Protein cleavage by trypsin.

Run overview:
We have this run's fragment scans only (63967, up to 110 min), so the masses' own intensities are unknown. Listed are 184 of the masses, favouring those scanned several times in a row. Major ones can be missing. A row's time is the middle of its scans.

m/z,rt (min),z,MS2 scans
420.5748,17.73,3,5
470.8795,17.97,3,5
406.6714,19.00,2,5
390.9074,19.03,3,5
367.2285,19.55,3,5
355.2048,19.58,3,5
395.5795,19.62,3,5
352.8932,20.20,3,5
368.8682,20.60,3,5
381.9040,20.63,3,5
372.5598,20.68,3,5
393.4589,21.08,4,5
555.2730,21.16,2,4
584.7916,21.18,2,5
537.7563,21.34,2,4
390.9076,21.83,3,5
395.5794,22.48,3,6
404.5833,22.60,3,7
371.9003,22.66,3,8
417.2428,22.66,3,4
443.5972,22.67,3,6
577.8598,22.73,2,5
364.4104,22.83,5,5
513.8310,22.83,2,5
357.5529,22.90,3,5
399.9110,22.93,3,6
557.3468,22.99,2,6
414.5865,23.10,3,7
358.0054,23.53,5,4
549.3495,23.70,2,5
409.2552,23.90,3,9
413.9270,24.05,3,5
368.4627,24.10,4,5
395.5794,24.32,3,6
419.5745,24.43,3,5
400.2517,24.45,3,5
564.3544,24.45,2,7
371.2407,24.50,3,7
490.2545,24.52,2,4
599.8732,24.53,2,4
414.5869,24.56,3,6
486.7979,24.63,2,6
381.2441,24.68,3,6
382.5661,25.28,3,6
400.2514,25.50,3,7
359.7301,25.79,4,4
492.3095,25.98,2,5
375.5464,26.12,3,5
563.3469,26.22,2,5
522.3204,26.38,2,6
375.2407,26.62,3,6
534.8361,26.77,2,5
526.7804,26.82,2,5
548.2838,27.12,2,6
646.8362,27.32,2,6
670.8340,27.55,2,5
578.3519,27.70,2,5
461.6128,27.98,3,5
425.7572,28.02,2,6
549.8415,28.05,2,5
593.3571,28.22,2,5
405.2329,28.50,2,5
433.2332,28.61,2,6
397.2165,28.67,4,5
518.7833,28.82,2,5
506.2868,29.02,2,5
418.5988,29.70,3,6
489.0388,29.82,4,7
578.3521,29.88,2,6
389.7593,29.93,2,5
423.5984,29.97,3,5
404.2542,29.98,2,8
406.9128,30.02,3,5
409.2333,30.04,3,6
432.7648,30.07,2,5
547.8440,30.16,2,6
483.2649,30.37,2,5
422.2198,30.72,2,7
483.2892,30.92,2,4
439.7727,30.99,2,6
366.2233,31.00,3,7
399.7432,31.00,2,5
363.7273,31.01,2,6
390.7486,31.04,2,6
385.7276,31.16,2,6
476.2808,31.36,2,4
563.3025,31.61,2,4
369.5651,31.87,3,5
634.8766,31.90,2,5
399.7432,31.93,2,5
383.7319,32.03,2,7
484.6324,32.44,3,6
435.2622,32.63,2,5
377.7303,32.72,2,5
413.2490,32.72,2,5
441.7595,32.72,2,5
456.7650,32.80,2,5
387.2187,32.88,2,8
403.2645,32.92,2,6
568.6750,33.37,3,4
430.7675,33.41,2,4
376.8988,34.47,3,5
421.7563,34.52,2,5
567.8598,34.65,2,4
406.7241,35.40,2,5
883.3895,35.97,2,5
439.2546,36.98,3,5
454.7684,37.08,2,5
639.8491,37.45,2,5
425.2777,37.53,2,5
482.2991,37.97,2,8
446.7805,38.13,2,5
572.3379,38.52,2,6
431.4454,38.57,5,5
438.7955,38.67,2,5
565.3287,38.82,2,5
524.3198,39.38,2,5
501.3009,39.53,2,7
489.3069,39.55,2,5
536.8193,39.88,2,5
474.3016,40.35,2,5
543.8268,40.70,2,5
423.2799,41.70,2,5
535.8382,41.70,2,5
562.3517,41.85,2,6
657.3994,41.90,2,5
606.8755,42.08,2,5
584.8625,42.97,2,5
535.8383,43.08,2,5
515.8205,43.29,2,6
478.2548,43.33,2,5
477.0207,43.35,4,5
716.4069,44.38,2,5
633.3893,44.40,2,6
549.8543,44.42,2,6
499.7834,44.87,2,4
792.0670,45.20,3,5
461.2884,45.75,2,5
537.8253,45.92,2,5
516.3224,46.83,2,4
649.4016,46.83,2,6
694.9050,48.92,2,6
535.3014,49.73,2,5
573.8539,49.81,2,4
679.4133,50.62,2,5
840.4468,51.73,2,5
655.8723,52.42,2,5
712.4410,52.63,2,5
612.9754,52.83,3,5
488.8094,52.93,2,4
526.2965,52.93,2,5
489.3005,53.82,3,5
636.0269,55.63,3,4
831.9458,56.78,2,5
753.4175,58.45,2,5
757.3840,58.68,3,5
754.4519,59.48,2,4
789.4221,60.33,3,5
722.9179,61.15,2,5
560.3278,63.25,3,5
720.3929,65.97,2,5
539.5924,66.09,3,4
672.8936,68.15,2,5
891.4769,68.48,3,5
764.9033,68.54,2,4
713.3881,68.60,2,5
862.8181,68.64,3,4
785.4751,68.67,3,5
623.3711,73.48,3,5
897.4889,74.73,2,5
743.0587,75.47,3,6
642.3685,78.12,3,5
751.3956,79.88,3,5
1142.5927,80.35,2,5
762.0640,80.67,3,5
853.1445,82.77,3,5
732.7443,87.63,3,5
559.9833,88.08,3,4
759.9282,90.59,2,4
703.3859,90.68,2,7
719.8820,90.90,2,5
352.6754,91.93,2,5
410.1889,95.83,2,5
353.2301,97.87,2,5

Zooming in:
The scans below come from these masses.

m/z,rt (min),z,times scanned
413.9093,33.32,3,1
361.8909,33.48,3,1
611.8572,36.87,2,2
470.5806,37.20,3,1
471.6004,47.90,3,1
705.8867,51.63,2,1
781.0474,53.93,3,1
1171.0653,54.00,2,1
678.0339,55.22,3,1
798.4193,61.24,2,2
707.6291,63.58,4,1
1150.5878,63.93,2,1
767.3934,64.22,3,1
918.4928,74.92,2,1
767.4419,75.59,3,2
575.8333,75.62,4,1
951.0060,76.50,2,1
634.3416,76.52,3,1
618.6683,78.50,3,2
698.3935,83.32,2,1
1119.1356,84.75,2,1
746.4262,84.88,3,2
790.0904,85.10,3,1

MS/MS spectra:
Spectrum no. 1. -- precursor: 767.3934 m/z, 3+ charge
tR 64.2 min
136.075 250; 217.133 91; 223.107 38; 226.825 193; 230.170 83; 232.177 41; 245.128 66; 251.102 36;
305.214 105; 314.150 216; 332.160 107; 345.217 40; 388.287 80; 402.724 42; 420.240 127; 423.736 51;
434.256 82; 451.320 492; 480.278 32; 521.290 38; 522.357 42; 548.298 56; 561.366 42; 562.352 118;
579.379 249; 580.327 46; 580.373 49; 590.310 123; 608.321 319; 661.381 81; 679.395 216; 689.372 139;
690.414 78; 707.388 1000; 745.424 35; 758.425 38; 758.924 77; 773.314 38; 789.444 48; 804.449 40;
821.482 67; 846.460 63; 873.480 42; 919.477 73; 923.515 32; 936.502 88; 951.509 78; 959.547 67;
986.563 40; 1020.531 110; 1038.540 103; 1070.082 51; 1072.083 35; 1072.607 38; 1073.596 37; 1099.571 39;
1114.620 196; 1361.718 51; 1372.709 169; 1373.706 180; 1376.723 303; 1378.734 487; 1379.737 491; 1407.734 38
Proposed peptide: [TMTpro]-ESSVPFSYYDNQQK[TMTpro] (prob. 99%)
Peak identities: imm(Y) at 136.075, PF-CO internal at 217.133, SY-CO internal at 223.107, PF internal at 245.128, SY internal at 251.102, tag ion at 305.214, PFS-H2O internal at 314.150, PFS internal at 332.160, b_1 at 434.256, y_1 at 451.320, b_2 at 521.290, y_2-H2O at 561.366, y_2-NH3 at 562.352, y_2 at 579.379, a_3 at 580.327, b_3-H2O at 590.310, b_3 at 608.321, a_4 at 679.395, b_4-H2O at 689.372, y_3-NH3 at 690.414, b_4 at 707.388, PFSYYD internal at 773.314, b_5 at 804.449, y_4 at 821.482, y_5-NH3 at 919.477, a_6 at 923.515, y_5 at 936.502, b_6 at 951.509, b_7-H2O at 1020.531, b_7 at 1038.540, y_6 at 1099.571
Apparently also in the isolation window: [TMTpro]-DQLQGILASER (2+, m/z 767.43): b_2 at 548.298, b_3 at 661.381, y_7 at 745.424, b_4 at 789.444, b_5 at 846.460, y_8 at 873.480, b_6 at 959.547, y_9 at 986.563, y_10 at 1114.620

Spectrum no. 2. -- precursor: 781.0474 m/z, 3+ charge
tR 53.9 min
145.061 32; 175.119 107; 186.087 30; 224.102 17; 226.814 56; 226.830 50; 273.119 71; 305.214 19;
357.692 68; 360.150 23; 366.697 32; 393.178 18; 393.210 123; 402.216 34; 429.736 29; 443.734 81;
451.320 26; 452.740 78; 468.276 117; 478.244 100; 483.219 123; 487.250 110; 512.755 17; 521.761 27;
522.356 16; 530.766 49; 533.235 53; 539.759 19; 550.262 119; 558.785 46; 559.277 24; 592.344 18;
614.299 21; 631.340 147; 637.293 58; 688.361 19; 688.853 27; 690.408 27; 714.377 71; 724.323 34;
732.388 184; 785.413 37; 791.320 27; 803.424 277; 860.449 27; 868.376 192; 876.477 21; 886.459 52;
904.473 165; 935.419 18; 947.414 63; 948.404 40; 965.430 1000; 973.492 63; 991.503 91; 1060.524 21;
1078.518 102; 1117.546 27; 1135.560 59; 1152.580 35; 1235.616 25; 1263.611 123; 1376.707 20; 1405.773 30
Proposed peptide: [TMTpro]-YYTATSSGQLPSGSSPYDR (prob. 99%)
Peak identities: SG internal at 145.061, y_1 at 175.119, GQ internal at 186.087, y_2-NH3 at 273.119, tag ion at 305.214, SSGQ internal at 360.150, b_1 at 468.276, y_9 2+ at 483.219, y_4-NH3 at 533.235, y_10 2+ at 539.759, y_4 at 550.262, b_2 at 631.340, y_5 at 637.293, b_3-H2O at 714.377, y_6 at 724.323, b_3 at 732.388, b_4-H2O at 785.413, b_4 at 803.424, y_8 at 868.376, a_5 at 876.477, b_5-H2O at 886.459, b_5 at 904.473, y_9-H2O at 947.414, y_9-NH3 at 948.404, y_9 at 965.430, b_6-H2O at 973.492, b_6 at 991.503, b_7-H2O at 1060.524, b_8-H2O at 1117.546, b_8 at 1135.560, a_9 at 1235.616, b_9 at 1263.611, b_10 at 1376.707

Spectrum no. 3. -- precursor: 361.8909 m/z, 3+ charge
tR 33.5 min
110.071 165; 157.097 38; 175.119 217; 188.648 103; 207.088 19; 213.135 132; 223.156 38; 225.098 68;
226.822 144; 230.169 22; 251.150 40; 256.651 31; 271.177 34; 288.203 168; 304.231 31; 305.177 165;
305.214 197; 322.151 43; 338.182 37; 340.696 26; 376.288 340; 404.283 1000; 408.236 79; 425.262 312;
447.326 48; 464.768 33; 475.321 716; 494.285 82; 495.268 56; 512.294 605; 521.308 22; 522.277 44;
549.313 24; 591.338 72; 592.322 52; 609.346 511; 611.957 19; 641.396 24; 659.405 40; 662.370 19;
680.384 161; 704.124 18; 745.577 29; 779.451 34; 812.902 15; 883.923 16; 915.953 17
Proposed peptide: [TMTpro]-VAPSHLR (prob. 99%)
Peak identities: imm(H) at 110.071, y_1 at 175.119, SH-H2O internal at 207.088, y_3 2+ at 213.135, HL-CO internal at 223.156, SH internal at 225.098, HL internal at 251.150, y_4 2+ at 256.651, y_2-NH3 at 271.177, y_2 at 288.203, y_5 2+ at 305.177, tag ion at 305.214, PSH internal at 322.151, SHL internal at 338.182, y_6 2+ at 340.696, a_1 at 376.288, b_1 at 404.283, y_3-NH3 at 408.236, y_3 at 425.262, a_2 at 447.326, b_2 at 475.321, y_4-H2O at 494.285, y_4-NH3 at 495.268, y_4 at 512.294, y_5-H2O at 591.338, y_5-NH3 at 592.322, y_5 at 609.346, b_4-H2O at 641.396, b_4 at 659.405, y_6-H2O at 662.370, y_6 at 680.384

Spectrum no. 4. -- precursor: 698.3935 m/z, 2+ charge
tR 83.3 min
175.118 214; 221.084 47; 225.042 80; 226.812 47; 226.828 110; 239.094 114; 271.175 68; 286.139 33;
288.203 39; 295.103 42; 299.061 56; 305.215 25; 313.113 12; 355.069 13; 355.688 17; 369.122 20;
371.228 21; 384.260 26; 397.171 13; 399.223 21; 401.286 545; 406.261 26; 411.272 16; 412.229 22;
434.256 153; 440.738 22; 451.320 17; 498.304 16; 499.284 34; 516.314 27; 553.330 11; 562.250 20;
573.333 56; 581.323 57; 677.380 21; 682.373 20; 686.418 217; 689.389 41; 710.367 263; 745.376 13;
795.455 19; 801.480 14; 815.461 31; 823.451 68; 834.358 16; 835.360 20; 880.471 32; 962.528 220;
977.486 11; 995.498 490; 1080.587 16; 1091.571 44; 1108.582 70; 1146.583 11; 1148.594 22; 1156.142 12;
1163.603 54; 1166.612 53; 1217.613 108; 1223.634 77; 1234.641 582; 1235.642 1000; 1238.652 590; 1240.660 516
Proposed peptide: [TMTpro]-EFEIGDILR (prob. 99%)
Peak identities: y_1 at 175.118, y_2-NH3 at 271.175, IGD internal at 286.139, y_2 at 288.203, tag ion at 305.215, y_3-NH3 at 384.260, IGDI internal at 399.223, y_3 at 401.286, a_1 at 406.261, b_1 at 434.256, y_4-H2O at 498.304, y_4-NH3 at 499.284, y_4 at 516.314, a_2 at 553.330, y_5 at 573.333, b_2 at 581.323, a_3 at 682.373, y_6 at 686.418, parent-H2O 2+ at 689.389, b_3 at 710.367, a_4 at 795.455, y_7 at 815.461, b_4 at 823.451, b_5 at 880.471, y_8 at 962.528, b_6-H2O at 977.486, b_6 at 995.498, a_7 at 1080.587, b_7 at 1108.582

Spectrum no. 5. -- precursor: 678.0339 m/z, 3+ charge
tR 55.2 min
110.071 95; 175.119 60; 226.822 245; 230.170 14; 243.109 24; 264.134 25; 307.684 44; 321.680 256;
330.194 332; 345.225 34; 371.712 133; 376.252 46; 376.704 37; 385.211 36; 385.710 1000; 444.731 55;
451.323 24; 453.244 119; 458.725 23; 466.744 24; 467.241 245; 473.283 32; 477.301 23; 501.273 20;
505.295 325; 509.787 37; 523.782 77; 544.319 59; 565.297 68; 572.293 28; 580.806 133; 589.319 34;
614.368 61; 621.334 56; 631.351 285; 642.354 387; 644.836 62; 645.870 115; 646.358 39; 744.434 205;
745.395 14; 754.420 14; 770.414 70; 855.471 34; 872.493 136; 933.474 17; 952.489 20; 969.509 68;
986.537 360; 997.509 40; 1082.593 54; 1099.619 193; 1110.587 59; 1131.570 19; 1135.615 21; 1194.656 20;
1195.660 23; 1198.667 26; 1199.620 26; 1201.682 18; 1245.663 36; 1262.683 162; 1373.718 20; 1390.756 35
Proposed peptide: [TMTpro]-AEHQYLNQLSAQGIR (prob. 99%)
Peak identities: imm(H) at 110.071, y_1 at 175.119, NQ internal at 243.109, b_3 2+ at 321.680, y_3 at 345.225, b_1 at 376.252, b_4-H2O 2+ at 376.704, b_4 2+ at 385.710, b_5-NH3 2+ at 458.725, b_5 2+ at 467.241, y_4 at 473.283, a_2 at 477.301, b_2 at 505.295, b_6 2+ at 523.782, y_5 at 544.319, b_7-NH3 2+ at 572.293, b_7 2+ at 580.806, y_6 at 631.351, b_3 at 642.354, b_8 2+ at 644.836, y_7 at 744.434, b_4 at 770.414, y_8-NH3 at 855.471, y_8 at 872.493, b_5 at 933.474, y_9-NH3 at 969.509, y_9 at 986.537, y_10-NH3 at 1082.593, y_10 at 1099.619, y_11-NH3 at 1245.663, y_11 at 1262.683, y_12-NH3 at 1373.718, y_12 at 1390.756

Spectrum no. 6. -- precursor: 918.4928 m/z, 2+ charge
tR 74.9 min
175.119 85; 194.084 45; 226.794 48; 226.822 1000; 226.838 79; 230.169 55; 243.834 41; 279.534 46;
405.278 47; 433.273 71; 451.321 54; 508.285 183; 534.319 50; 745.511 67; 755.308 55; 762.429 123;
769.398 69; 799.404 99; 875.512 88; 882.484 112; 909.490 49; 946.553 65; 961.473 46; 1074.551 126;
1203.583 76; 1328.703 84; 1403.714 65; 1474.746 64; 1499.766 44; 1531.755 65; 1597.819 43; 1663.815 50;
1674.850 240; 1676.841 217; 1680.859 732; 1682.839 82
Proposed peptide: [TMTpro]-GATVELAD[Dehydrated]GVEGYLR (prob. 60%); [TMTpro]-GATVELADGVE[Dehydrated]GYLR (prob. 30%)
Positional isomers that this scan does not fully resolve.
Peak identities for the first candidate: y_1 at 175.119, a_2 at 405.278, b_2 at 433.273, y_4 at 508.285, b_3 at 534.319, b_5 at 762.429, b_6 at 875.512, parent-H2O 2+ at 909.490, b_7 at 946.553, y_9 at 961.473, y_10 at 1074.551, y_11 at 1203.583, b_11 at 1328.703, y_13 at 1403.714, y_14 at 1474.746

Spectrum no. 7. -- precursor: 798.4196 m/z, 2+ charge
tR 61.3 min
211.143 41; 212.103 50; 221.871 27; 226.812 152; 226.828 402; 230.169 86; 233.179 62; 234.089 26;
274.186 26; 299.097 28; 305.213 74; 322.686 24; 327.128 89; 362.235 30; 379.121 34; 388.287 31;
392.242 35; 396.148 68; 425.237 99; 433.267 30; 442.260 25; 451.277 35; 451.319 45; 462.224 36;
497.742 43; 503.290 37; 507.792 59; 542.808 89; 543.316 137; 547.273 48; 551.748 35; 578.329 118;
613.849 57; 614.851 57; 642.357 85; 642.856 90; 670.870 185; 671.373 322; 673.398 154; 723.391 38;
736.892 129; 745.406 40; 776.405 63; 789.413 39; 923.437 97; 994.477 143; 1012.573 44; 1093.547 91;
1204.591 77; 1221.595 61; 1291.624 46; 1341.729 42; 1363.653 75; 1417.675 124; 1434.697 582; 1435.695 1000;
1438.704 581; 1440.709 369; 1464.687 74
Proposed peptide: [TMTpro]-SAD[Dehydrated]FSEAVQTVR (prob. 20%); [TMTpro]-SADFS[Dehydrated]EAVQTVR (prob. 10%); [TMTpro]-SADFSE[Dehydrated]AVQTVR (prob. 5%)
Positional isomers that this scan does not fully resolve.
Peak identities for the first candidate: y_2 at 274.186, tag ion at 305.213, b_1 at 392.242, y_4 at 503.290, y_6 at 673.398, parent-H2O 2+ at 789.413, b_6 at 923.437, b_7 at 994.477, b_8 at 1093.547, y_11 at 1204.591, b_9 at 1221.595

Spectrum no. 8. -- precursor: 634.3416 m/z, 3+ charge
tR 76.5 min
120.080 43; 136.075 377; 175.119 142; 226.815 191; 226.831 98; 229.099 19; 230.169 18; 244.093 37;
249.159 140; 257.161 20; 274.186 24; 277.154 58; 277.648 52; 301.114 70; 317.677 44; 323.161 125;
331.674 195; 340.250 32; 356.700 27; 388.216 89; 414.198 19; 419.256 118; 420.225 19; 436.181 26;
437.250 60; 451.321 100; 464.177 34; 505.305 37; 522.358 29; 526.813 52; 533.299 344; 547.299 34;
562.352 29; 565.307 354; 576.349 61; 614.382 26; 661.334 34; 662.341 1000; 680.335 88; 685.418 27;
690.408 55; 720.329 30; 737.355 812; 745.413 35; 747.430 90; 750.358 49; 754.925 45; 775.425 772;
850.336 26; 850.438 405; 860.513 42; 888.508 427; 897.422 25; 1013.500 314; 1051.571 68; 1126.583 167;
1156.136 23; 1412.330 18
Proposed peptide: [TMTpro]-NNELLYLGDQYVR (prob. 99%)
Peak identities: imm(Y) at 136.075, y_1 at 175.119, NE internal at 244.093, LY-CO internal at 249.159, y_2-NH3 at 257.161, y_2 at 274.186, LY internal at 277.154, GDQ internal at 301.114, LGDQ internal at 414.198, b_1 at 419.256, y_3-NH3 at 420.225, y_3 at 437.250, GDQY internal at 464.177, a_2 at 505.305, b_2 at 533.299, y_4-H2O at 547.299, y_4 at 565.307, b_3 at 662.341, y_5 at 680.335, y_6-NH3 at 720.329, y_6 at 737.355, a_4 at 747.430, b_4 at 775.425, y_7 at 850.438, a_5 at 860.513, b_5 at 888.508, y_8 at 1013.500, b_6 at 1051.571, y_9 at 1126.583

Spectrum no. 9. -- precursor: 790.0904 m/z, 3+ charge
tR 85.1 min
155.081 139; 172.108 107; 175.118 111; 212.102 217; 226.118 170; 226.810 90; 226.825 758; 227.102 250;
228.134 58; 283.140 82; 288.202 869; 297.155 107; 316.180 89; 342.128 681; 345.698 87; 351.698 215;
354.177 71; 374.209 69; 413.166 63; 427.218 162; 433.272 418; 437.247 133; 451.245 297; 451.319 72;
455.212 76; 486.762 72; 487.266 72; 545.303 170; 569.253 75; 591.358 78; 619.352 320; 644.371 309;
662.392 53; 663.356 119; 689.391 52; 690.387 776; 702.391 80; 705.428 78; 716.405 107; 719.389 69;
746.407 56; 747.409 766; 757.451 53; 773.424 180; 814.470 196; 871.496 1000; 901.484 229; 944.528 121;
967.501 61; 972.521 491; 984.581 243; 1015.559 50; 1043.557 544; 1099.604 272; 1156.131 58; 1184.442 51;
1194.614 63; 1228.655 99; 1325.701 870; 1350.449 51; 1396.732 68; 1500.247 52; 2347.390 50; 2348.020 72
Proposed peptide: [TMTpro]-QWAGPGAAPEDIGGIVAADLR (prob. 99%)
Peak identities: GP internal at 155.081, y_1 at 175.118, GPG internal at 212.102, AGP internal at 226.118, PE internal at 227.102, IGG internal at 228.134, AGPG internal at 283.140, y_2 at 288.202, PGAA internal at 297.155, PED internal at 342.128, APED internal at 413.166, b_1 at 433.272, PEDI internal at 455.212, y_5 at 545.303, PEDIGG internal at 569.253, a_2 at 591.358, b_2 at 619.352, y_6 at 644.371, a_3 at 662.392, y_13 2+ at 663.356, b_3 at 690.387, b_4 at 747.409, y_7 at 757.451, y_8 at 814.470, y_9 at 871.496, b_6 at 901.484, a_7 at 944.528, b_7 at 972.521, y_10 at 984.581, a_8 at 1015.559, b_8 at 1043.557, y_11 at 1099.604, y_12 at 1228.655, y_13 at 1325.701, y_14 at 1396.732

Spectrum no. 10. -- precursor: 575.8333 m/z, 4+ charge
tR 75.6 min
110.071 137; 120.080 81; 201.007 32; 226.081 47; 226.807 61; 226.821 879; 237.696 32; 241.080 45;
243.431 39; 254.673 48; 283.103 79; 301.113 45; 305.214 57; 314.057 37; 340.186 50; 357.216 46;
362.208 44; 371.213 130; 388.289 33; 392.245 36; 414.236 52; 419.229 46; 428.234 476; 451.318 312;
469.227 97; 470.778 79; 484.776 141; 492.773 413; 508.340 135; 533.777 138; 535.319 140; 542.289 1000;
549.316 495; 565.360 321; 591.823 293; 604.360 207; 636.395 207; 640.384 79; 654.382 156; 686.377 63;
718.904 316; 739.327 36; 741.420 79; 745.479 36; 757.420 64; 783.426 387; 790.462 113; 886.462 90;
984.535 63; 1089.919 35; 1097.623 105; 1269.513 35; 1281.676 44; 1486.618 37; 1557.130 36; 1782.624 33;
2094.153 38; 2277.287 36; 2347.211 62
Proposed peptide: [TMTpro]-TGDVIHGLPLEEVAGGK[TMTpro] (prob. 99%)
Peak identities: imm(H) at 110.071, y_2 2+ at 254.673, tag ion at 305.214, PLE internal at 340.186, y_1 at 451.318, PLEE internal at 469.227, b_7 2+ at 492.773, y_2 at 508.340, b_8 2+ at 549.316, y_3 at 565.360, y_4 at 636.395, b_10 2+ at 654.382, b_11 2+ at 718.904, b_12 2+ at 783.426, b_5 at 790.462, b_7 at 984.535, b_8 at 1097.623

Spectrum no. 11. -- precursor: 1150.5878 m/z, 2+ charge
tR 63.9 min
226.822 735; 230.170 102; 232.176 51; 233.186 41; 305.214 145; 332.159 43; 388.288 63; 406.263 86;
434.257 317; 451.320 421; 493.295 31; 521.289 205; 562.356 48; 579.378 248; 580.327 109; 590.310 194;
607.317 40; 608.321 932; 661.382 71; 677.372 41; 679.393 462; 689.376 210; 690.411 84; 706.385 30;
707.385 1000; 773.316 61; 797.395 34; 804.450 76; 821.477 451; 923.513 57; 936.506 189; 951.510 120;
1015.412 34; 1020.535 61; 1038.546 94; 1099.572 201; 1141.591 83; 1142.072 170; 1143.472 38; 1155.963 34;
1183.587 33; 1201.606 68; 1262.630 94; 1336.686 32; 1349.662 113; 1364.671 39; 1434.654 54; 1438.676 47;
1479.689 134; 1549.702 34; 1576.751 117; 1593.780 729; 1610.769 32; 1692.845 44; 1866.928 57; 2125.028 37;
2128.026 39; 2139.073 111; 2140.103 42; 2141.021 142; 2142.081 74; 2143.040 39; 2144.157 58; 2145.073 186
Same neutral mass as scan 1, at another charge and at about the same time. Shared peaks include that scan's b_5, b_6, b_7, y_1, y_2, y_4, y_5 and y_6.
Proposed peptide: [TMTpro]-ESSVPFSYYDNQQK[TMTpro] (prob. 99%)
Peak identities: tag ion at 305.214, PFS internal at 332.159, a_1 at 406.263, b_1 at 434.257, y_1 at 451.320, a_2 at 493.295, b_2 at 521.289, y_2-NH3 at 562.356, y_2 at 579.378, a_3 at 580.327, b_3-H2O at 590.310, b_3 at 608.321, a_4 at 679.393, b_4-H2O at 689.376, y_3-NH3 at 690.411, b_4 at 707.385, PFSYYD internal at 773.316, y_10 2+ at 797.395, b_5 at 804.450, y_4 at 821.477, a_6 at 923.513, y_5 at 936.506, b_6 at 951.510, b_7-H2O at 1020.535, b_7 at 1038.546, y_6 at 1099.572, parent-H2O 2+ at 1141.591, parent-NH3 2+ at 1142.072, b_8-H2O at 1183.587, b_8 at 1201.606, y_7 at 1262.630, y_8 at 1349.662, b_9 at 1364.671, b_10 at 1479.689, y_10-NH3 at 1576.751, y_10 at 1593.780, y_11 at 1692.845, y_13 at 1866.928

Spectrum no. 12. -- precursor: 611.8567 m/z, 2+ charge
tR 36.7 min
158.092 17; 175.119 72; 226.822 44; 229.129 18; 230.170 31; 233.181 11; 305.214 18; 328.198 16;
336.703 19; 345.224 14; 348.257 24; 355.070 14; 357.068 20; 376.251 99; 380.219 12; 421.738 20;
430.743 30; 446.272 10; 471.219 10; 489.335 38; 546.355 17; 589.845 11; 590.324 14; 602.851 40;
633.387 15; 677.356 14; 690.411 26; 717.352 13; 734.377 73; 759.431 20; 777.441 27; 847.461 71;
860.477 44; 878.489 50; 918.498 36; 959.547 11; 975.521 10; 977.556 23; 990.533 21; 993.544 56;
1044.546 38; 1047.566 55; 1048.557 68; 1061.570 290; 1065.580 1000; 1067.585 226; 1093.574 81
Proposed peptide: [TMTpro]-AIGSGSTVAR (prob. 99%)
Peak identities: y_1-NH3 at 158.092, y_1 at 175.119, y_2-NH3 at 229.129, tag ion at 305.214, y_3-NH3 at 328.198, y_3 at 345.224, a_1 at 348.257, b_1 at 376.251, y_4 at 446.272, b_2 at 489.335, b_3 at 546.355, y_6 at 590.324, parent-H2O 2+ at 602.851, b_4 at 633.387, y_7 at 677.356, b_5 at 690.411, y_8-NH3 at 717.352, y_8 at 734.377, b_6-H2O at 759.431, b_6 at 777.441, y_9 at 847.461, b_7-H2O at 860.477, b_7 at 878.489, b_8-H2O at 959.547, b_8 at 977.556

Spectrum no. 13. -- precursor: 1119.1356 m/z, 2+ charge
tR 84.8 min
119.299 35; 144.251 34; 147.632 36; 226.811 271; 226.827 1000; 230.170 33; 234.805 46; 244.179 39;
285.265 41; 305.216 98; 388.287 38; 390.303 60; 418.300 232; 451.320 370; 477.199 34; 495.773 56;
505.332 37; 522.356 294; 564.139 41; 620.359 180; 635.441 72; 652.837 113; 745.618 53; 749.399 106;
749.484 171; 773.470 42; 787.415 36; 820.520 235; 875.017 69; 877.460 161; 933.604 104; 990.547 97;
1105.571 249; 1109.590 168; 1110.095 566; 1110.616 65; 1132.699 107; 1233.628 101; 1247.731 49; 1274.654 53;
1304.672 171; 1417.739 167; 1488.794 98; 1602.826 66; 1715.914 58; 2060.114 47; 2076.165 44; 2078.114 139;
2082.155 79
Proposed peptide: [TMTpro]-ISDEQLDQAIANIAK[TMTpro] (prob. 99%)
Peak identities: tag ion at 305.216, a_1 at 390.303, b_1 at 418.300, y_1 at 451.320, b_2 at 505.332, y_2 at 522.356, b_3 at 620.359, y_3 at 635.441, b_4 at 749.399, y_4 at 749.484, y_5 at 820.520, b_5 at 877.460, y_6 at 933.604, b_6 at 990.547, b_7 at 1105.571, parent-NH3 2+ at 1110.616, y_8 at 1132.699, b_8 at 1233.628, y_9 at 1247.731, b_9 at 1304.672, b_10 at 1417.739, b_11 at 1488.794, b_12 at 1602.826, b_13 at 1715.914

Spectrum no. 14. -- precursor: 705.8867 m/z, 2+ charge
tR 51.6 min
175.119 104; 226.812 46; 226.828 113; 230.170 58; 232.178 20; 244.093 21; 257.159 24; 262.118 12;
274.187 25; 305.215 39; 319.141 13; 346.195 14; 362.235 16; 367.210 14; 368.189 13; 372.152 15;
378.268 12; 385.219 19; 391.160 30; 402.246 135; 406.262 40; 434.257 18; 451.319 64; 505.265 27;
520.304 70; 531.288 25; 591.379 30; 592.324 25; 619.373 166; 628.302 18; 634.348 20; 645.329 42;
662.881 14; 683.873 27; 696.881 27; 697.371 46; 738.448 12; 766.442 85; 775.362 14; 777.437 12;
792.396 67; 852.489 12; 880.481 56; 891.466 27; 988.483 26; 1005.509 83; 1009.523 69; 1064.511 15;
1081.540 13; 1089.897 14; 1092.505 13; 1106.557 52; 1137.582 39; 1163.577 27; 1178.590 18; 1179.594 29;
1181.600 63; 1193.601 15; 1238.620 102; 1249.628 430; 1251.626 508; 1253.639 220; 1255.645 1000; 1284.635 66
Proposed peptide: [TMTpro]-TNVFNEQVR (prob. 99%)
Peak identities: y_1 at 175.119, y_2-NH3 at 257.159, y_2 at 274.187, tag ion at 305.215, NEQ internal at 372.152, a_1 at 378.268, y_3-NH3 at 385.219, FNE internal at 391.160, y_3 at 402.246, b_1 at 406.262, b_2 at 520.304, y_4 at 531.288, a_3 at 591.379, b_3 at 619.373, y_5-NH3 at 628.302, y_5 at 645.329, parent-H2O 2+ at 696.881, parent-NH3 2+ at 697.371, a_4 at 738.448, b_4 at 766.442, y_6 at 792.396, a_5 at 852.489, b_5 at 880.481, y_7 at 891.466, y_8-NH3 at 988.483, y_8 at 1005.509, b_6 at 1009.523, b_7 at 1137.582

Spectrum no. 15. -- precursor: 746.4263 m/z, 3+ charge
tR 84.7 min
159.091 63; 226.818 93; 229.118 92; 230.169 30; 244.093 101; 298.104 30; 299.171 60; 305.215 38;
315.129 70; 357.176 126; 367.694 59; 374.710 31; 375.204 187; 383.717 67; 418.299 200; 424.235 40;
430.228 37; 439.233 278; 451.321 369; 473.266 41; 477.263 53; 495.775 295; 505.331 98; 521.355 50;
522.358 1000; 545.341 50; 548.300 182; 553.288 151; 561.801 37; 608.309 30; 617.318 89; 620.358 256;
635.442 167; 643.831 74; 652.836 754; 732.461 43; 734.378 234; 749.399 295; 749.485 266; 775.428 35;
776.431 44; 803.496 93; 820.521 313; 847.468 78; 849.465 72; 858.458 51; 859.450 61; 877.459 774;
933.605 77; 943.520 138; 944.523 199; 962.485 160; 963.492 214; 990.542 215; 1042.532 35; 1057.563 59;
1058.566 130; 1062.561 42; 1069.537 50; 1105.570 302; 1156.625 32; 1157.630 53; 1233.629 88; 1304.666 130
The same neutral mass as scan 13, in a different charge state and at about the same time. The peaks in common include that scan's b_8, b_9, y_1, y_2, y_3, y_4, y_5 and y_6.
Proposed peptide: [TMTpro]-ISDEQLDQAIANIAK[TMTpro] (prob. 99%)
Peak identities: LD internal at 229.118, DQ internal at 244.093, IAN internal at 299.171, tag ion at 305.215, DQA internal at 315.129, QLD internal at 357.176, b_1 at 418.299, y_1 at 451.321, b_2 at 505.331, y_2 at 522.358, b_3 at 620.358, y_3 at 635.442, y_4-NH3 at 732.461, b_4 at 749.399, y_4 at 749.485, y_5-NH3 at 803.496, y_5 at 820.521, a_5 at 849.465, y_13-NH3 2+ at 858.458, b_5-H2O at 859.450, b_5 at 877.459, y_6 at 933.605, b_6 at 990.542, b_7 at 1105.570, b_8 at 1233.629, b_9 at 1304.666

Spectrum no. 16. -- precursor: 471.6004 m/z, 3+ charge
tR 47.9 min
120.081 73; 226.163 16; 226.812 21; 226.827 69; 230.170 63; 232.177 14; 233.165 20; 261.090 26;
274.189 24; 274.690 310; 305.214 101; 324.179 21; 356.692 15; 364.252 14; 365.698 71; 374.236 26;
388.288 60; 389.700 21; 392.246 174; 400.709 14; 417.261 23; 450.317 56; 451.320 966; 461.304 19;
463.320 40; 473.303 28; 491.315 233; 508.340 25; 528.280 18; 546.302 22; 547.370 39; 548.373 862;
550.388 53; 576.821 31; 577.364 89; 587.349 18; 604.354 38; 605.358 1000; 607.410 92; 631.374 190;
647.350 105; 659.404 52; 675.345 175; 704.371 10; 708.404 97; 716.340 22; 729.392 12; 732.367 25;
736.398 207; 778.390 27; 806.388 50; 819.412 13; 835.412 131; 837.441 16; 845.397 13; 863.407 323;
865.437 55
Proposed peptide: FLREEMGVK[TMTpro] (prob. 99%)
Peak identities: imm(F) at 120.081, y_1 2+ at 226.163, a_2 at 233.165, tag ion at 305.214, b_3 at 417.261, y_1 at 451.320, LREE internal at 528.280, b_4 at 546.302, y_2 at 550.388, y_7 2+ at 576.821, y_3 at 607.410, a_5 at 647.350, b_5 at 675.345, a_6 at 778.390, b_6 at 806.388, a_7 at 835.412, b_7-H2O at 845.397, b_7 at 863.407

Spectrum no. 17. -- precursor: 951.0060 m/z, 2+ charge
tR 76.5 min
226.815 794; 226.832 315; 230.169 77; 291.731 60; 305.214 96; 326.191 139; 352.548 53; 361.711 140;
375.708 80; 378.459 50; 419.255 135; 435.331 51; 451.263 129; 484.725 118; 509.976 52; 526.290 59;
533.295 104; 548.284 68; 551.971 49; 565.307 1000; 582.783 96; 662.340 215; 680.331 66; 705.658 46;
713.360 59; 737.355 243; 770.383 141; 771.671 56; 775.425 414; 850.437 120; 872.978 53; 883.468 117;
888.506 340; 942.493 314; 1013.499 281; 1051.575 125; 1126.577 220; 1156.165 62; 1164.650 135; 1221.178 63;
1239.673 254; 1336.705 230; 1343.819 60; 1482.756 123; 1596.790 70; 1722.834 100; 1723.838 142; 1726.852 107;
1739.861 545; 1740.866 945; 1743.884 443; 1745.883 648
Same neutral mass as scan 8, in a different charge state and at about the same time. The peaks in common include scan 8's b_5, b_6, y_4, y_5, y_6, y_7, y_8 and y_9.
Proposed peptide: [TMTpro]-NNELLYLGDQYVR (prob. 99%)
Peak identities: tag ion at 305.214, b_1 at 419.255, b_2 at 533.295, y_4-NH3 at 548.284, y_4 at 565.307, b_3 at 662.340, y_5 at 680.331, y_6 at 737.355, b_4 at 775.425, y_7 at 850.437, b_5 at 888.506, parent-NH3 2+ at 942.493, y_8 at 1013.499, b_6 at 1051.575, y_9 at 1126.577, b_7 at 1164.650, y_10 at 1239.673, b_9 at 1336.705, y_12 at 1482.756

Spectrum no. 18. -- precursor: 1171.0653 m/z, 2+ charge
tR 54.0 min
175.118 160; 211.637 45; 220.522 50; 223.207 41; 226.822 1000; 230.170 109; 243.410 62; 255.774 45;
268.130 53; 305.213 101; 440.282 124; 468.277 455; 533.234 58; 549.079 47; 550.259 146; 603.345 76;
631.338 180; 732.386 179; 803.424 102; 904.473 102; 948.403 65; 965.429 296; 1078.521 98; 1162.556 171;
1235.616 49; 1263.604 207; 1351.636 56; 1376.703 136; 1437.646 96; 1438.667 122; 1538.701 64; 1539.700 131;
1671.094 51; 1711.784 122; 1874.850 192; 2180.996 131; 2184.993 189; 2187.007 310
Same neutral mass as scan 2, in a different charge state and at about the same time. The peaks in common include scan 2's b_3, b_4, b_5, b_9, b_10, y_1, y_4 and y_9.
Proposed peptide: [TMTpro]-YYTATSSGQLPSGSSPYDR (prob. 99%)
Peak identities: y_1 at 175.118, tag ion at 305.213, a_1 at 440.282, b_1 at 468.277, y_4-NH3 at 533.234, y_4 at 550.259, a_2 at 603.345, b_2 at 631.338, b_3 at 732.386, b_4 at 803.424, b_5 at 904.473, y_9-NH3 at 948.403, y_9 at 965.429, b_7 at 1078.521, parent-NH3 2+ at 1162.556, a_9 at 1235.616, b_9 at 1263.604, b_10 at 1376.703, y_14 at 1437.646, y_15 at 1538.701

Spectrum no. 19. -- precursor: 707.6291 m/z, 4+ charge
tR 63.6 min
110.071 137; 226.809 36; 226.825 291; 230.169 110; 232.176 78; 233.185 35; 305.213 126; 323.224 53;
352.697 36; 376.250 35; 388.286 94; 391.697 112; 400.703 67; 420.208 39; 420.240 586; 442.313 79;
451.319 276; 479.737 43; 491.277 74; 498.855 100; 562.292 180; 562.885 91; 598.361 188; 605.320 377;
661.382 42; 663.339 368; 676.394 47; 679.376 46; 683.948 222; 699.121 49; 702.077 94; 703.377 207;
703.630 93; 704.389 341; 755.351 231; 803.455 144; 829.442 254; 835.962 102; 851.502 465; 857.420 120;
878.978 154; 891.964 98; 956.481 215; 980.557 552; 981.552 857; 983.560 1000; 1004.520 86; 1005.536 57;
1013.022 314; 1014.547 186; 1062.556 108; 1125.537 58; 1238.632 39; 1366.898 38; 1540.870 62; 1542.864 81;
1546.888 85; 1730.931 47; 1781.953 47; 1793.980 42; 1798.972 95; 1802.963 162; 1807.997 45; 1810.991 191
Proposed peptide: [TMTpro]-ADNVVLENGGRLDVLTGHTATNTR (prob. 99%)
Peak identities: imm(H) at 110.071, tag ion at 305.213, b_1 at 376.250, y_7-H2O 2+ at 391.697, y_7 2+ at 400.703, y_8-H2O 2+ at 420.208, y_9 2+ at 479.737, b_2 at 491.277, y_5 at 562.292, b_3 at 605.320, y_6 at 663.339, a_4 at 676.394, parent-NH3 4+ at 703.377, parent-NH3 4+ 13C at 703.630, b_4 at 704.389, b_5 at 803.455, b_13 2+ at 829.442, y_8 at 857.420, b_14 2+ at 878.978, y_17 2+ at 891.964, y_18 2+ at 956.481, y_19-NH3 2+ at 1004.520, y_19 2+ at 1013.022, b_17 2+ at 1014.547, y_20 2+ at 1062.556, b_12 at 1542.864

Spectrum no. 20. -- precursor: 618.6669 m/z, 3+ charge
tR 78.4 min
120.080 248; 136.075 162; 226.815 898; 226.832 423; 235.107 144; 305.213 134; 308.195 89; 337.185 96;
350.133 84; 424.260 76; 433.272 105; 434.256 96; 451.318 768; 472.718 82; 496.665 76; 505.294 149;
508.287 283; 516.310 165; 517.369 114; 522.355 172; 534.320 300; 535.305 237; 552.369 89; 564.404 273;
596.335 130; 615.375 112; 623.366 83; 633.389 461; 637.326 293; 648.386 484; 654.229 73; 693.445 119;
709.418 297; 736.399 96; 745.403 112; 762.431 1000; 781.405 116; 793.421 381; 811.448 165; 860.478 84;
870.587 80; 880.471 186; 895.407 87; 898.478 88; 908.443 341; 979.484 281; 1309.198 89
Proposed peptide: [TMTpro]-GATVELADGVEGYLR (prob. 99%)
Peak identities: imm(Y) at 136.075, tag ion at 305.213, EGY internal at 350.133, b_2 at 433.272, y_4 at 508.287, b_3-H2O at 516.310, b_3 at 534.320, b_4-H2O at 615.375, b_4 at 633.389, y_5 at 637.326, y_6 at 736.399, b_5 at 762.431, y_7 at 793.421, y_8 at 908.443, y_9 at 979.484

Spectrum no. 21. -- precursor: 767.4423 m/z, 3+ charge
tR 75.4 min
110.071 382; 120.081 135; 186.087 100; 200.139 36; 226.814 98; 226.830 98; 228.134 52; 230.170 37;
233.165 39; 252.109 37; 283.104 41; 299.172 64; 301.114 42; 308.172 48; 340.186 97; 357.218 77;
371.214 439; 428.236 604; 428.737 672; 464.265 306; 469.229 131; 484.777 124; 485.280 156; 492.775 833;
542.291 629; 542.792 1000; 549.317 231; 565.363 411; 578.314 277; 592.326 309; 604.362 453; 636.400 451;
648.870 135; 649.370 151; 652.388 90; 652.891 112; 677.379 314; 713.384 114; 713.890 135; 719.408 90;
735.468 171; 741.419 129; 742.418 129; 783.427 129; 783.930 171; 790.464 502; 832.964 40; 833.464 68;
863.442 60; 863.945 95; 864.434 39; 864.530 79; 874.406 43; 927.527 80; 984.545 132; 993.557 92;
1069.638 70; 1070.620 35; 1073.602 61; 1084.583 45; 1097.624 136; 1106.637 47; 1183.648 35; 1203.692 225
Same neutral mass as scan 10, at another charge and at about the same time. Shared peaks include that scan's b_5, b_7, b_7 2+, b_8, b_8 2+, b_12 2+, y_3 and y_4.
Proposed peptide: [TMTpro]-TGDVIHGLPLEEVAGGK[TMTpro] (prob. 99%)
Peak identities: imm(H) at 110.071, AGG internal at 186.087, VAG internal at 228.134, IHG internal at 308.172, PLE internal at 340.186, b_6 2+ at 464.265, PLEE internal at 469.229, b_7 2+ at 492.775, b_8 2+ at 549.317, y_3 at 565.363, b_3 at 578.314, y_4 at 636.400, b_4 at 677.379, y_5 at 735.468, b_12 2+ at 783.427, b_12 2+ 13C at 783.930, b_5 at 790.464, b_13 2+ at 832.964, b_13 2+ 13C at 833.464, b_6 at 927.527, b_7 at 984.545, y_7 at 993.557, a_8 at 1069.638, b_8 at 1097.624, y_8 at 1106.637, y_9 at 1203.692

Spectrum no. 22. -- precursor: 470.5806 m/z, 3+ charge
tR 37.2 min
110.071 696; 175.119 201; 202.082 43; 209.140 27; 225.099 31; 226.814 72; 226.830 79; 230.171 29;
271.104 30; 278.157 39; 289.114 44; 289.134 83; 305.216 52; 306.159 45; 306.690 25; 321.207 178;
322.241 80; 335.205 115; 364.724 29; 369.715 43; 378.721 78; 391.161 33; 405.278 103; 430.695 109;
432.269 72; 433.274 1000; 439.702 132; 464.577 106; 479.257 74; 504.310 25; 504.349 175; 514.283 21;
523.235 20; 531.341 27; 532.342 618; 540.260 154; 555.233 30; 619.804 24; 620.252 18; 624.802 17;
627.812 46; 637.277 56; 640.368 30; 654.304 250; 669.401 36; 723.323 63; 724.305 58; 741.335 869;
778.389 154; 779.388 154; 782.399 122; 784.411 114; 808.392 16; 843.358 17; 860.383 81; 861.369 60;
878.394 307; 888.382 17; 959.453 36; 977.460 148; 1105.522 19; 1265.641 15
Proposed peptide: [TMTpro]-QVHSNSFMR (prob. 99%)
Peak identities: imm(H) at 110.071, y_1 at 175.119, SN internal at 202.082, HS internal at 225.099, SNS-H2O internal at 271.104, SNS internal at 289.114, y_2-NH3 at 289.134, tag ion at 305.216, y_2 at 306.159, b_3 2+ at 335.205, b_4-H2O 2+ at 369.715, b_4 2+ at 378.721, a_1 at 405.278, y_7-H2O 2+ at 430.695, b_1 at 433.274, y_7 2+ at 439.702, parent-H2O 3+ at 464.577, b_6 2+ at 479.257, a_2 at 504.349, y_4-NH3 at 523.235, b_2 at 532.342, y_4 at 540.260, y_5-NH3 at 637.277, y_5 at 654.304, b_3 at 669.401, y_6-H2O at 723.323, y_6-NH3 at 724.305, y_6 at 741.335, y_7-H2O at 860.383, y_7-NH3 at 861.369, y_7 at 878.394, y_8-H2O at 959.453, y_8 at 977.460

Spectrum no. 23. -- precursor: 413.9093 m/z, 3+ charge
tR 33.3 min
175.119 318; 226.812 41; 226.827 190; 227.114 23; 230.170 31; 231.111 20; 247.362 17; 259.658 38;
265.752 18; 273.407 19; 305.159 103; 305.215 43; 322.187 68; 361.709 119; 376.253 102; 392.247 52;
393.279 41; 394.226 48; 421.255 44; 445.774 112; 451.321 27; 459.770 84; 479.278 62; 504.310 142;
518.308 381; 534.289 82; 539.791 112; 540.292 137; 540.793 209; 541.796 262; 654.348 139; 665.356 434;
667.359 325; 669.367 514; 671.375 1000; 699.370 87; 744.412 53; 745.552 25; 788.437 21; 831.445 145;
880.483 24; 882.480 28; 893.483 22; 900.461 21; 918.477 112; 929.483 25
Proposed peptide: [TMTpro]-SSSRPVFR (prob. 99%)
Peak identities: y_1 at 175.119, y_4 2+ at 259.658, y_2-NH3 at 305.159, tag ion at 305.215, y_2 at 322.187, b_4 2+ at 361.709, b_1 at 392.247, y_3 at 421.255, b_6 2+ at 459.770, b_2 at 479.278, y_4 at 518.308, y_6-NH3 at 744.412, y_7-NH3 at 831.445

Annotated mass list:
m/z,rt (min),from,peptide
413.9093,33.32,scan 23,[TMTpro]-SSSRPVFR
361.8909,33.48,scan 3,[TMTpro]-VAPSHLR
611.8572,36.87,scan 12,[TMTpro]-AIGSGSTVAR
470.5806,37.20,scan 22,[TMTpro]-QVHSNSFMR
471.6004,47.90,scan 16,FLREEMGVK[TMTpro]
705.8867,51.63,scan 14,[TMTpro]-TNVFNEQVR
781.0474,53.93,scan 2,[TMTpro]-YYTATSSGQLPSGSSPYDR
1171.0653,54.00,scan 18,[TMTpro]-YYTATSSGQLPSGSSPYDR
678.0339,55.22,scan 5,[TMTpro]-AEHQYLNQLSAQGIR
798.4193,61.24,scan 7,[TMTpro]-SAD[Dehydrated]FSEAVQTVR (only a guess)
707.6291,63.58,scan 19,[TMTpro]-ADNVVLENGGRLDVLTGHTATNTR
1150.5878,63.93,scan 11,[TMTpro]-ESSVPFSYYDNQQK[TMTpro]
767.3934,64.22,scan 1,[TMTpro]-ESSVPFSYYDNQQK[TMTpro]
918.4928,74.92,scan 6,[TMTpro]-GATVELAD[Dehydrated]GVEGYLR (site uncertain)
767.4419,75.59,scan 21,[TMTpro]-TGDVIHGLPLEEVAGGK[TMTpro]
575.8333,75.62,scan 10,[TMTpro]-TGDVIHGLPLEEVAGGK[TMTpro]
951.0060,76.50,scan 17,[TMTpro]-NNELLYLGDQYVR
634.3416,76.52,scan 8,[TMTpro]-NNELLYLGDQYVR
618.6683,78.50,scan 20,[TMTpro]-GATVELADGVEGYLR
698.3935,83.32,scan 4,[TMTpro]-EFEIGDILR
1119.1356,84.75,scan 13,[TMTpro]-ISDEQLDQAIANIAK[TMTpro]
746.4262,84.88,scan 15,[TMTpro]-ISDEQLDQAIANIAK[TMTpro]
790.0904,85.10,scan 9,[TMTpro]-QWAGPGAAPEDIGGIVAADLR